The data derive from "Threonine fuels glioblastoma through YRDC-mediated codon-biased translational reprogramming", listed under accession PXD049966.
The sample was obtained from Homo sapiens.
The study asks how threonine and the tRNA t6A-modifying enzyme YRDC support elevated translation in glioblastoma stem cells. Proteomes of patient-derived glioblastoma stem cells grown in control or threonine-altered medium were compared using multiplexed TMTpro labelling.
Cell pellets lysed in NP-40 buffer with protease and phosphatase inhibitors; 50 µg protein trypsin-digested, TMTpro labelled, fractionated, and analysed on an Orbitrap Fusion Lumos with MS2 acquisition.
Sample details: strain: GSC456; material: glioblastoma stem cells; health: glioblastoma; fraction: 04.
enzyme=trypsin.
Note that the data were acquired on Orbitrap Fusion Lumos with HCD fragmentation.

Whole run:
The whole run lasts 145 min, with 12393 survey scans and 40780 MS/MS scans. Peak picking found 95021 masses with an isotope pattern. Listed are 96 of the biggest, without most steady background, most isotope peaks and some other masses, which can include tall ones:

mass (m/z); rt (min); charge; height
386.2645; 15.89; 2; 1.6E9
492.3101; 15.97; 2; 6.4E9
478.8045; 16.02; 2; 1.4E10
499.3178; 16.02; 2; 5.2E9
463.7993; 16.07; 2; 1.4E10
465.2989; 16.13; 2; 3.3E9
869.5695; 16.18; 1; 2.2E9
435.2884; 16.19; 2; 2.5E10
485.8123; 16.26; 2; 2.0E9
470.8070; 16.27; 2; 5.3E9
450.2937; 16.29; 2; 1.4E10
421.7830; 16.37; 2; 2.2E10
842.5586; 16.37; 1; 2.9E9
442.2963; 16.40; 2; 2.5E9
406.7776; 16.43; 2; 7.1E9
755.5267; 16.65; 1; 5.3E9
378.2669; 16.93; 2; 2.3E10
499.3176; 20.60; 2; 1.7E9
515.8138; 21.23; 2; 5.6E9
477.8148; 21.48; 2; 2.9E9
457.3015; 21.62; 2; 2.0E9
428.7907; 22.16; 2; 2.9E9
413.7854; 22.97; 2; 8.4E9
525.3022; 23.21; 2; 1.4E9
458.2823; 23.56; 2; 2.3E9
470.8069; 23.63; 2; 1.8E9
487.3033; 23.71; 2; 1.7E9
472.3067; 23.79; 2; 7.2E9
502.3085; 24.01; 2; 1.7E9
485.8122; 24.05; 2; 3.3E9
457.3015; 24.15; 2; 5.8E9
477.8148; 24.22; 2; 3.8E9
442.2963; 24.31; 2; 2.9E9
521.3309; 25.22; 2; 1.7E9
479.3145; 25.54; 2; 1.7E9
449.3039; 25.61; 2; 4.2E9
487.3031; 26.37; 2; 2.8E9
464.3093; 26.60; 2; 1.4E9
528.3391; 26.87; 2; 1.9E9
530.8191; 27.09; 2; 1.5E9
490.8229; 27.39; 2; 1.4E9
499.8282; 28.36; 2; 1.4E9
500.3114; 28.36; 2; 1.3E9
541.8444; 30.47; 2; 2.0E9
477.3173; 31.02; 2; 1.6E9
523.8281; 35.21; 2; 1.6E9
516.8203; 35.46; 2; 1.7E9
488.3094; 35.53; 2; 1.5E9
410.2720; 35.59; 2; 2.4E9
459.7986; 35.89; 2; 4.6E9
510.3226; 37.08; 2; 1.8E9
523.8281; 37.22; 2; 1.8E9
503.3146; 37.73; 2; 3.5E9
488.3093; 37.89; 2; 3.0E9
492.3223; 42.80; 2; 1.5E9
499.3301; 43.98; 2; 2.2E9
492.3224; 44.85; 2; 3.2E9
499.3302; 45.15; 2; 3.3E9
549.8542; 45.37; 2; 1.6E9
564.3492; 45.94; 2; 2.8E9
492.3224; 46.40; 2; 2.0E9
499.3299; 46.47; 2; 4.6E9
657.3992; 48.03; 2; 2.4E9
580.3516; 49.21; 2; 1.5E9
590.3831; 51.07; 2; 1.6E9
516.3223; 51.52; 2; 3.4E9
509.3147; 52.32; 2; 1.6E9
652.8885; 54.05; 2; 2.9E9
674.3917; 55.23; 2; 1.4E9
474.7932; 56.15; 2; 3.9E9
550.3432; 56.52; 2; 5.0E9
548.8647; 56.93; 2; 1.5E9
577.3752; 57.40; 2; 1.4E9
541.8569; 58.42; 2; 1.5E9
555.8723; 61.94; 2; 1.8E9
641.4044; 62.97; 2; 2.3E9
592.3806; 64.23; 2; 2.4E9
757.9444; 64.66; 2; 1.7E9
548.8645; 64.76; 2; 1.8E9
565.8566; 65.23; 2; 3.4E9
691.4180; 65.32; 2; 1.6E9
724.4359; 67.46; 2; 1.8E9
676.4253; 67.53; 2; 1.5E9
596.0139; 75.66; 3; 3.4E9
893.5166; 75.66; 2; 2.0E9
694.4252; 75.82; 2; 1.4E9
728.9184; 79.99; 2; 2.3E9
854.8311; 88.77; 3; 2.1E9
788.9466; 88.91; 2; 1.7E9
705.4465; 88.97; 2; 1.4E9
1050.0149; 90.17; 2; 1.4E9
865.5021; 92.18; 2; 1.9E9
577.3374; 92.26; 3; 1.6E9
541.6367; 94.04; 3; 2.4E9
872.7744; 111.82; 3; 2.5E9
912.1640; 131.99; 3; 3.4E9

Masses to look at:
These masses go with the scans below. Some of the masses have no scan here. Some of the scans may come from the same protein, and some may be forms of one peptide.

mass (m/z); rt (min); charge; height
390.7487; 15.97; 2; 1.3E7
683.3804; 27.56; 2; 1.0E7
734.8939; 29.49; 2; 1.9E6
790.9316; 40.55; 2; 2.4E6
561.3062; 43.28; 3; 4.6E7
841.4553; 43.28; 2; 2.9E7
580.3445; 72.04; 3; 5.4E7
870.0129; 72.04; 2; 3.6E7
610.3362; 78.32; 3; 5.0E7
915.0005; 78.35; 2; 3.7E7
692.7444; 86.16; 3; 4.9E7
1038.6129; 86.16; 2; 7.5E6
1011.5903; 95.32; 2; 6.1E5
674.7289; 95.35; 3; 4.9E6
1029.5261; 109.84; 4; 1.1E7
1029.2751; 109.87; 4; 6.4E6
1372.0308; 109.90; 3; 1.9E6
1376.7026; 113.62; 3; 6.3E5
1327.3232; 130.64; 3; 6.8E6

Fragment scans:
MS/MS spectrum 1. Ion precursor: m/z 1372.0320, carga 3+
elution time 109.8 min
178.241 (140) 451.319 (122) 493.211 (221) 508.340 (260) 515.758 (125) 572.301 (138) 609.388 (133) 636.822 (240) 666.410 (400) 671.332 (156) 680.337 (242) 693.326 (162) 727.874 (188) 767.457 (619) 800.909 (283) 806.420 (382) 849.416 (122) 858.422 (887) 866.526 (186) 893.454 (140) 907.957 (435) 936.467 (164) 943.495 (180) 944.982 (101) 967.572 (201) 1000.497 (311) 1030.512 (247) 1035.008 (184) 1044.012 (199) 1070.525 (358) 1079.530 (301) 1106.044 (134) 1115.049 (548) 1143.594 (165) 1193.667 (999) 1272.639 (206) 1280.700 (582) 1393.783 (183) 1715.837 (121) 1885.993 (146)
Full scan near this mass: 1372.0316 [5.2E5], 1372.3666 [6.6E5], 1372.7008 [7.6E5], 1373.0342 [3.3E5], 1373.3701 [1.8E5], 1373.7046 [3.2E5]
Putative peptide: [TMTpro]-GISEDSHLESLQDVGQSAAPTFM[Oxidation]ISPETVTGTGK[TMTpro]
ID confidence: 0.99
Interpreted peaks: 451.32 (y1), 493.21 (internal PTFM[Oxidation]), 508.34 (y2), 515.76 (b7^2+), 572.30 (b8^2+), 609.39 (y3), 636.82 (b9^2+), 666.41 (y4), 671.33 (b10-18^2+), 680.34 (b10^2+), 693.33 (internal PTFM[Oxidation]IS), 727.87 (b11-18^2+), 767.46 (y5), 800.91 (b12^2+), 806.42 (b5), 849.42 (b13-18^2+), 858.42 (b13^2+), 866.53 (y6), 893.45 (b6), 907.96 (b14^2+), 936.47 (b15^2+), 943.50 (y15^2+), 967.57 (y7), 1000.50 (b16^2+), 1030.51 (b7), 1035.01 (b17-18^2+), 1044.01 (b17^2+), 1070.53 (b18-18^2+), 1079.53 (b18^2+), 1106.04 (b19-18^2+), 1115.05 (b19^2+), 1143.59 (b8), 1193.67 (y9), 1272.64 (b9), 1280.70 (y10), 1393.78 (y11), 1715.84 (b13), 1885.99 (y15)

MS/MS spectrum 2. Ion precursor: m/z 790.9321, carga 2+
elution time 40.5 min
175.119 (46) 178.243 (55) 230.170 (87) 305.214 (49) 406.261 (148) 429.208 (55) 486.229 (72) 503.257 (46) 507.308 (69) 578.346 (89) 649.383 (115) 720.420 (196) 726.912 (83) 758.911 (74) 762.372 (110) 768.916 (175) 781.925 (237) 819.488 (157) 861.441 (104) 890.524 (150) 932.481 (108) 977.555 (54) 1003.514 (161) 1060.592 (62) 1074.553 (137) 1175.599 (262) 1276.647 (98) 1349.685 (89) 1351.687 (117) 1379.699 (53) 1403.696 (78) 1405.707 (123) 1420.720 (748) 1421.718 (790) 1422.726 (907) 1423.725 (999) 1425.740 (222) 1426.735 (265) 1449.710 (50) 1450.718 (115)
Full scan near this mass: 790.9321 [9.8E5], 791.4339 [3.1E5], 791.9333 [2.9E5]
Putative peptide: [TMTpro]-TTAAAVASTGPSSR
ID confidence: 0.99
Interpreted peaks: 175.12 (y1), 305.21 (whole tag), 406.26 (b1), 429.21 (y4-17), 486.23 (y5-17), 503.26 (y5), 507.31 (b2), 578.35 (b3), 649.38 (b4), 720.42 (b5), 762.37 (y8), 781.93 (parent-18^2+), 819.49 (b6), 861.44 (y9), 890.52 (b7), 932.48 (y10), 977.56 (b8), 1003.51 (y11), 1060.59 (b9-18), 1074.55 (y12), 1175.60 (y13)

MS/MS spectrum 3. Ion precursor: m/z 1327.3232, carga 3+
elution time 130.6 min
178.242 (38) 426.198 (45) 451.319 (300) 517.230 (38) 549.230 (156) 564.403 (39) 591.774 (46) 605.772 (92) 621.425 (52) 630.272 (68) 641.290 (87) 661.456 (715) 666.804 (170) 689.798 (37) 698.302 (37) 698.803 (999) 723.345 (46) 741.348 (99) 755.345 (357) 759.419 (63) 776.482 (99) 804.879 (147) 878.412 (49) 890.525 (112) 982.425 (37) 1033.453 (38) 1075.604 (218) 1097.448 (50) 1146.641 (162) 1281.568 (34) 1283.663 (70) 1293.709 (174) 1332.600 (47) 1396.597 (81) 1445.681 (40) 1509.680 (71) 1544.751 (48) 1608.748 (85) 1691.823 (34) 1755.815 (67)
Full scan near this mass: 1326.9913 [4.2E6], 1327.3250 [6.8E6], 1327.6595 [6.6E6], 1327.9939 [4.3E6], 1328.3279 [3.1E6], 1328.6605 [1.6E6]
Putative peptide: [TMTpro]-M[Oxidation]YHDDDLADLVFPSSATADTSIFAGQNDPLK[TMTpro] picked at isotope +1
ID confidence: 0.99
Interpreted peaks: 451.32 (y1), 549.23 (b6^2+), 564.40 (y2), 605.77 (b7^2+), 641.29 (b8^2+), 661.46 (y3), 689.80 (b9-18^2+), 698.80 (b9^2+), 755.35 (b10^2+), 776.48 (y4), 804.88 (b11^2+), 878.41 (b12^2+), 890.53 (y5), 982.43 (b5), 1033.45 (b6-64), 1075.60 (y7), 1097.45 (b6), 1146.64 (y8), 1281.57 (b8), 1283.66 (y22-17^2+), 1293.71 (y9), 1332.60 (b9-64), 1396.60 (b9), 1445.68 (b10-64), 1509.68 (b10), 1544.75 (b11-64), 1608.75 (b11), 1691.82 (b12-64), 1755.82 (b12)

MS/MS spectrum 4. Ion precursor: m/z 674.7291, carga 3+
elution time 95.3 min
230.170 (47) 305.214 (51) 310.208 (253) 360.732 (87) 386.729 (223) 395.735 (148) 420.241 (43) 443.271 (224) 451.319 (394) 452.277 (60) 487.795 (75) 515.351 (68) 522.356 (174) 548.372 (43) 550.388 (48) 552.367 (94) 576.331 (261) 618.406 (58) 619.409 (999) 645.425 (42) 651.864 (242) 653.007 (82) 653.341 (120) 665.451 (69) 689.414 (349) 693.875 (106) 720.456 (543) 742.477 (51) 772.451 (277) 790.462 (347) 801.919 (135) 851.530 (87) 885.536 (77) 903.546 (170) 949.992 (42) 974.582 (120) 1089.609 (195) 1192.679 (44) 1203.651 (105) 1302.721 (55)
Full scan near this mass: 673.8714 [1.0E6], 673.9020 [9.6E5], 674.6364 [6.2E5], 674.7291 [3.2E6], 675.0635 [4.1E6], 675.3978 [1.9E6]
Putative peptide: [TMTpro]-DGVLTLAN[Deamidated]NVTPAK[TMTpro]
ID confidence: 0.95
Interpreted peaks: 305.21 (whole tag), 310.21 (y3^2+), 360.73 (y4^2+), 420.24 (b1), 451.32 (y1), 522.36 (y2), 576.33 (b3), 619.41 (y3), 689.41 (b4), 720.46 (y4), 772.45 (b5-18), 790.46 (b5), 885.54 (b6-18), 903.55 (b6), 974.58 (b7), 1089.61 (b8), 1203.65 (b9), 1302.72 (b10)

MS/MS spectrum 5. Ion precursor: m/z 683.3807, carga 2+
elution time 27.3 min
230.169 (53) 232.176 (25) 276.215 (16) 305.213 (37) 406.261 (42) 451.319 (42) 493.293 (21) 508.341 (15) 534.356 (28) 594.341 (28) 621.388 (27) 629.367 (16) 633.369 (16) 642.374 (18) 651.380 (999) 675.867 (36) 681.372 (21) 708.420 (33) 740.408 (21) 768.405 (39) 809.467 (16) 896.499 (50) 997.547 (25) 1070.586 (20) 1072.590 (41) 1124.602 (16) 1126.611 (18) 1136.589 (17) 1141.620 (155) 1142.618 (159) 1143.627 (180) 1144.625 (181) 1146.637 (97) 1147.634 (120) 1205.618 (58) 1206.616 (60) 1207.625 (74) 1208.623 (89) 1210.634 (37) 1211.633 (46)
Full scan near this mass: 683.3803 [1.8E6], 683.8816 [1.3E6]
Putative peptide: [TMTpro]-TSTSSM[Oxidation]K[TMTpro]
ID confidence: 0.85
Also possible: something else [0.15]
Interpreted peaks: 305.21 (whole tag), 406.26 (b1), 451.32 (y1), 493.29 (b2), 534.36 (y2-64), 594.34 (b3), 621.39 (y3-64), 651.38 (parent-64^2+), 681.37 (b4), 708.42 (y4-64), 740.41 (a5), 768.41 (b5), 809.47 (y5-64), 896.50 (y6-64)

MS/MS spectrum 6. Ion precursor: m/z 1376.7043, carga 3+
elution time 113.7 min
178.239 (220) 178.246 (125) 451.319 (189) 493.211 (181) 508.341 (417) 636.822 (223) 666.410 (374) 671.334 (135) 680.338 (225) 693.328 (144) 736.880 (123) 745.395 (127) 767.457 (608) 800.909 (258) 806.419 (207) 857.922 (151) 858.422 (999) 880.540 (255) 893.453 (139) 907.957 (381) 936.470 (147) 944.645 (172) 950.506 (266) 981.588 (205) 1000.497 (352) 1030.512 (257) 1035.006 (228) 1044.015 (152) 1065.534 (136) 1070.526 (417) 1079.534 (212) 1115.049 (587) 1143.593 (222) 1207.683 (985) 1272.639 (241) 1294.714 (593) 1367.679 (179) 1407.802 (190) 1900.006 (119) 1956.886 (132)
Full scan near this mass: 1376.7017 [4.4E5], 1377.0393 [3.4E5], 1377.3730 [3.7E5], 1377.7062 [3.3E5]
Putative peptide: no confident match

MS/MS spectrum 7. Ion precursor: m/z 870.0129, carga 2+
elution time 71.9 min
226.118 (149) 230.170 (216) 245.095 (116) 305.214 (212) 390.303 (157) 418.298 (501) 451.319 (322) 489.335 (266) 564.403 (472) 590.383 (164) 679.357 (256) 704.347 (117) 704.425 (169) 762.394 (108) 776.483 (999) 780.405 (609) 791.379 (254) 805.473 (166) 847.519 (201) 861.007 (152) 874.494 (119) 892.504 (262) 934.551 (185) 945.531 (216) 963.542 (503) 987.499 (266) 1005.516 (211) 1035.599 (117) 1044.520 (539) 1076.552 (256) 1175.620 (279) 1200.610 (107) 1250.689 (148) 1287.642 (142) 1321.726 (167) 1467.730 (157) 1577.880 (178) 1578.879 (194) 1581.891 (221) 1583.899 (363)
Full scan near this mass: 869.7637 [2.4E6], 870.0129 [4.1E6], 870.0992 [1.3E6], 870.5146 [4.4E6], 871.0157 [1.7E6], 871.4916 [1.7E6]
Putative peptide: [TMTpro]-LATNTSAPDLK[TMTpro]
ID confidence: 0.99
Interpreted peaks: 305.21 (whole tag), 390.30 (a1), 418.30 (b1), 451.32 (y1), 489.34 (b2), 564.40 (y2), 590.38 (b3), 704.43 (b4), 776.48 (y4), 805.47 (b5), 847.52 (y5), 861.01 (parent-18^2+), 874.49 (b6-18), 892.50 (b6), 934.55 (y6), 945.53 (b7-18), 963.54 (b7), 1035.60 (y7), 1175.62 (b9), 1250.69 (y9), 1321.73 (y10)

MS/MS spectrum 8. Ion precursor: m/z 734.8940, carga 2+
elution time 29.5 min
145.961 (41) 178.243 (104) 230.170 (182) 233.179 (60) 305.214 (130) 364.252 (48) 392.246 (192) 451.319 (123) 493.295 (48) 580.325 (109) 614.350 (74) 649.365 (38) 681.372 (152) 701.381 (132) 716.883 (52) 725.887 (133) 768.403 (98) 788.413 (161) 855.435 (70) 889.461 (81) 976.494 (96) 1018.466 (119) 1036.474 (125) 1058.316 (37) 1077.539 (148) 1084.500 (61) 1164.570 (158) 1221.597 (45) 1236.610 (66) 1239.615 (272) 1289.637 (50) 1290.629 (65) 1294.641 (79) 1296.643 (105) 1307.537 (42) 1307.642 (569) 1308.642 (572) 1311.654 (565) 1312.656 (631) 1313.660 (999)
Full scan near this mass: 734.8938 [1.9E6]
Putative peptide: [TMTpro]-STSTSSM[Dioxidation]K[TMTpro]
ID confidence: 0.90
Interpreted peaks: 305.21 (whole tag), 364.25 (a1), 392.25 (b1), 451.32 (y1), 493.30 (b2), 580.33 (b3), 614.35 (y2), 681.37 (b4), 701.38 (y3), 725.89 (parent-18^2+), 768.40 (b5), 788.41 (y4), 855.44 (b6), 889.46 (y5), 976.49 (y6), 1018.47 (b7), 1077.54 (y7)

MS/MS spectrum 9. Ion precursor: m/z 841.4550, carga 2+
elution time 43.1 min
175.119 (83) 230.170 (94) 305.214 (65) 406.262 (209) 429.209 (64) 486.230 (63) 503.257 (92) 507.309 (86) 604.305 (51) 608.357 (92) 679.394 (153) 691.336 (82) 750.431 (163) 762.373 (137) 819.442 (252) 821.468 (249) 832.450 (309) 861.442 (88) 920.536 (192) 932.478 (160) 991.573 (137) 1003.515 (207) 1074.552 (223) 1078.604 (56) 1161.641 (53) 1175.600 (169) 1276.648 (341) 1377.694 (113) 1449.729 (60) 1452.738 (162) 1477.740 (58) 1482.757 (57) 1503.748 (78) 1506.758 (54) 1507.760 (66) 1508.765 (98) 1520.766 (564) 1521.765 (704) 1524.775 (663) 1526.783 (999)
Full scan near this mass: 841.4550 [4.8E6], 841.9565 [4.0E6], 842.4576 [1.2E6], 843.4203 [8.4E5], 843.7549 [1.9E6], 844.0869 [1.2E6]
Relative to scan 2, the neutral mass is about 101.05 Da heavier. The peaks in common include scan 2's y1, y5, y8, y9, y10, y11, y12 and y13. Shifted by that mass: that scan's b3 to 679.39 (b4 here), b4 to 750.43 (b5 here), b5 to 821.47 (b6 here), b6 to 920.54 (b7 here), b7 to 991.57 (b8 here).
Putative peptide: [TMTpro]-TTTAAAVASTGPSSR
ID confidence: 0.99
Interpreted peaks: 175.12 (y1), 305.21 (whole tag), 406.26 (b1), 429.21 (y4-17), 486.23 (y5-17), 503.26 (y5), 507.31 (b2), 604.31 (y6), 608.36 (b3), 679.39 (b4), 691.34 (y7), 750.43 (b5), 762.37 (y8), 821.47 (b6), 832.45 (parent-18^2+), 861.44 (y9), 920.54 (b7), 932.48 (y10), 991.57 (b8), 1003.52 (y11), 1074.55 (y12), 1078.60 (b9), 1161.64 (b10-18), 1175.60 (y13), 1276.65 (y14)

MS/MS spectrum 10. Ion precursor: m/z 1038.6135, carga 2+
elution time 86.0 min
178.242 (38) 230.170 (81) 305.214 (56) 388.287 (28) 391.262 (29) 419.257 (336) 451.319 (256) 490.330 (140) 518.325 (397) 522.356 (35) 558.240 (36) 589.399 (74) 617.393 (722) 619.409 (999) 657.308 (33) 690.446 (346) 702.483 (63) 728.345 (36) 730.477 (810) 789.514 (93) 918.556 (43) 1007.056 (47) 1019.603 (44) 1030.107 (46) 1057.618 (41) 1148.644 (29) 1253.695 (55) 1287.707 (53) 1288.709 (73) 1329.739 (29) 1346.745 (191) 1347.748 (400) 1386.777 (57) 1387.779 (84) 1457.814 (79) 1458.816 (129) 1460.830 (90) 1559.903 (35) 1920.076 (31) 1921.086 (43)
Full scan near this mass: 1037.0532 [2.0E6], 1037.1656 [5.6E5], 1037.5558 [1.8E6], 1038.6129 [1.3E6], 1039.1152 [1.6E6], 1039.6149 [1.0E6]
Putative peptide: [TMTpro]-NVVLPTETEVAPAK[TMTpro]
ID confidence: 0.99
Interpreted peaks: 305.21 (whole tag), 391.26 (a1), 419.26 (b1), 451.32 (y1), 490.33 (a2), 518.33 (b2), 522.36 (y2), 558.24 (internal PTETE), 589.40 (a3), 617.39 (b3), 619.41 (y3), 657.31 (internal PTETEV), 690.45 (y4), 702.48 (a4), 730.48 (b4), 789.51 (y5), 918.56 (y6), 1019.60 (y7), 1030.11 (parent-17^2+), 1057.62 (b7), 1148.64 (y8), 1287.71 (b9), 1288.71 (b9 13C), 1346.75 (y10), 1386.78 (b10), 1387.78 (b10 13C), 1457.81 (b11), 1458.82 (b11 13C)

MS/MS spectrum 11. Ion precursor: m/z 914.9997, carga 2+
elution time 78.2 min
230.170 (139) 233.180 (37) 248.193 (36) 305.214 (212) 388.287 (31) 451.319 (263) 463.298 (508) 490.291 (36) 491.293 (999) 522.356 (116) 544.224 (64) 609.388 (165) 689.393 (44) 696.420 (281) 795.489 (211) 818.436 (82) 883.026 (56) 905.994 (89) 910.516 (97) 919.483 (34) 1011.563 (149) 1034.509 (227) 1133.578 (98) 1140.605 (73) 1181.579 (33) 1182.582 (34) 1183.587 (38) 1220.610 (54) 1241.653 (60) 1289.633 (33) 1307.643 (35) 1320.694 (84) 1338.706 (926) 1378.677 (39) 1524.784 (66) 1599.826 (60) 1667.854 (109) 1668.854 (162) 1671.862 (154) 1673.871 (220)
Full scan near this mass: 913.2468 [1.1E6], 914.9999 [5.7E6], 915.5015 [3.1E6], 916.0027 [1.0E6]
Putative peptide: [TMTpro]-WPTETDVSSAK[TMTpro]
ID confidence: 0.99
Interpreted peaks: 305.21 (whole tag), 451.32 (y1), 463.30 (a1), 491.29 (b1), 522.36 (y2), 544.22 (internal PTETD), 609.39 (y3), 689.39 (b3), 696.42 (y4), 795.49 (y5), 818.44 (b4), 905.99 (parent-18^2+), 910.52 (y6), 919.48 (b5), 1011.56 (y7), 1034.51 (b6), 1133.58 (b7), 1140.61 (y8), 1220.61 (b8), 1241.65 (y9), 1289.63 (b9-18), 1307.64 (b9), 1320.69 (y10-18), 1338.71 (y10), 1378.68 (b10)

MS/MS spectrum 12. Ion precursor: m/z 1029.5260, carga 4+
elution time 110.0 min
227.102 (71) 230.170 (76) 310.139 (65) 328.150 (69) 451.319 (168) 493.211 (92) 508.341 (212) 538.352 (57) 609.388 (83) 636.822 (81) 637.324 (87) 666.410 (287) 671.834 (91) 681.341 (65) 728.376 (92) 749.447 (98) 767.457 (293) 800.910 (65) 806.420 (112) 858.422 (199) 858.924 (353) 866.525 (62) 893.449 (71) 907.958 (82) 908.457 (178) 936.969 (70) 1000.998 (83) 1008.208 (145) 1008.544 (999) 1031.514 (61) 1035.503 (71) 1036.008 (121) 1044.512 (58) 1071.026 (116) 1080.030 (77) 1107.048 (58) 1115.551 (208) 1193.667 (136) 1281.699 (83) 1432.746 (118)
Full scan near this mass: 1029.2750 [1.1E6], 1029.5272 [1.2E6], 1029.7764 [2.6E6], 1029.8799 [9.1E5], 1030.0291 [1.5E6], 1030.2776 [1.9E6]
Putative peptide: [TMTpro]-GISEDSHLESLQDVGQSAAPTFM[Oxidation]ISPETVTGTGK[TMTpro] picked at isotope +1
ID confidence: 0.75
Also possible: [TMTpro]-GISEDSHLESLQDVGQ[Deamidated]SAAPTFM[Oxidation]ISPETVTGTGK[TMTpro] [0.15]; something else [0.10]
Either deamidation, or the instrument picked a heavier isotope.
Interpreted peaks for the first candidate: 310.14 (internal PET-18), 328.15 (internal PET), 451.32 (y1), 493.21 (internal PTFM[Oxidation]), 508.34 (y2), 609.39 (y3), 636.82 (b9^2+), 637.32 (b9^2+ 13C), 666.41 (y4), 749.45 (y5-18), 767.46 (y5), 800.91 (b12^2+), 806.42 (b5), 858.42 (b13^2+), 858.92 (b13^2+ 13C), 866.53 (y6), 893.45 (b6), 907.96 (b14^2+), 908.46 (b14^2+ 13C), 1035.50 (b17-17^2+), 1036.01 (b17-17^2+ 13C), 1071.03 (b18-17^2+), 1193.67 (y9)

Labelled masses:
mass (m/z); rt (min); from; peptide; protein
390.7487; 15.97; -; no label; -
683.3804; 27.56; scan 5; [TMTpro]-TSTSSM[Oxidation]K[TMTpro]; MAP4
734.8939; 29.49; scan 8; [TMTpro]-STSTSSM[Dioxidation]K[TMTpro]; MAP4
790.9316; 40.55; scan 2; [TMTpro]-TTAAAVASTGPSSR; MAP4
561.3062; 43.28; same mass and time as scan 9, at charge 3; [TMTpro]-TTTAAAVASTGPSSR; MAP4
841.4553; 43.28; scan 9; [TMTpro]-TTTAAAVASTGPSSR; MAP4
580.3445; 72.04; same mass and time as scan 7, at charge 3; [TMTpro]-LATNTSAPDLK[TMTpro]; MAP4
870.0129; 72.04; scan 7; [TMTpro]-LATNTSAPDLK[TMTpro]; MAP4
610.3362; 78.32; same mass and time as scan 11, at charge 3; [TMTpro]-WPTETDVSSAK[TMTpro]; MAP4
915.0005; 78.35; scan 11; [TMTpro]-WPTETDVSSAK[TMTpro]; MAP4
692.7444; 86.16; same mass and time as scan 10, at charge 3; [TMTpro]-NVVLPTETEVAPAK[TMTpro]; MAP4
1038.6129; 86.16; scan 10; [TMTpro]-NVVLPTETEVAPAK[TMTpro]; MAP4
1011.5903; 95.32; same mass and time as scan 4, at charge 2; [TMTpro]-DGVLTLAN[Deamidated]NVTPAK[TMTpro]; MAP4
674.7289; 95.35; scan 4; [TMTpro]-DGVLTLAN[Deamidated]NVTPAK[TMTpro]; MAP4
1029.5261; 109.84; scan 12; [TMTpro]-GISEDSHLESLQDVGQSAAPTFM[Oxidation]ISPETVTGTGK[TMTpro] picked at isotope +1 (uncertain); MAP4
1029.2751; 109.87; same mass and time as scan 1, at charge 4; [TMTpro]-GISEDSHLESLQDVGQSAAPTFM[Oxidation]ISPETVTGTGK[TMTpro]; MAP4
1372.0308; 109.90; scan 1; [TMTpro]-GISEDSHLESLQDVGQSAAPTFM[Oxidation]ISPETVTGTGK[TMTpro]; MAP4
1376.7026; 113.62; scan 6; no label; -
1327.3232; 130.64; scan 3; [TMTpro]-M[Oxidation]YHDDDLADLVFPSSATADTSIFAGQNDPLK[TMTpro] picked at isotope +1; MAP4

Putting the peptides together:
- Scans 1, 2, 3, 4, 5, 7, 8, 9, 10, 11 and 12: 10 peptides of Microtubule-associated protein 4 (MAP4, P27816). These scans cover residues 143-173, 322-346, 561-574, 600-633, 810-824, 863-870 and 923-933 of its 1152 residues.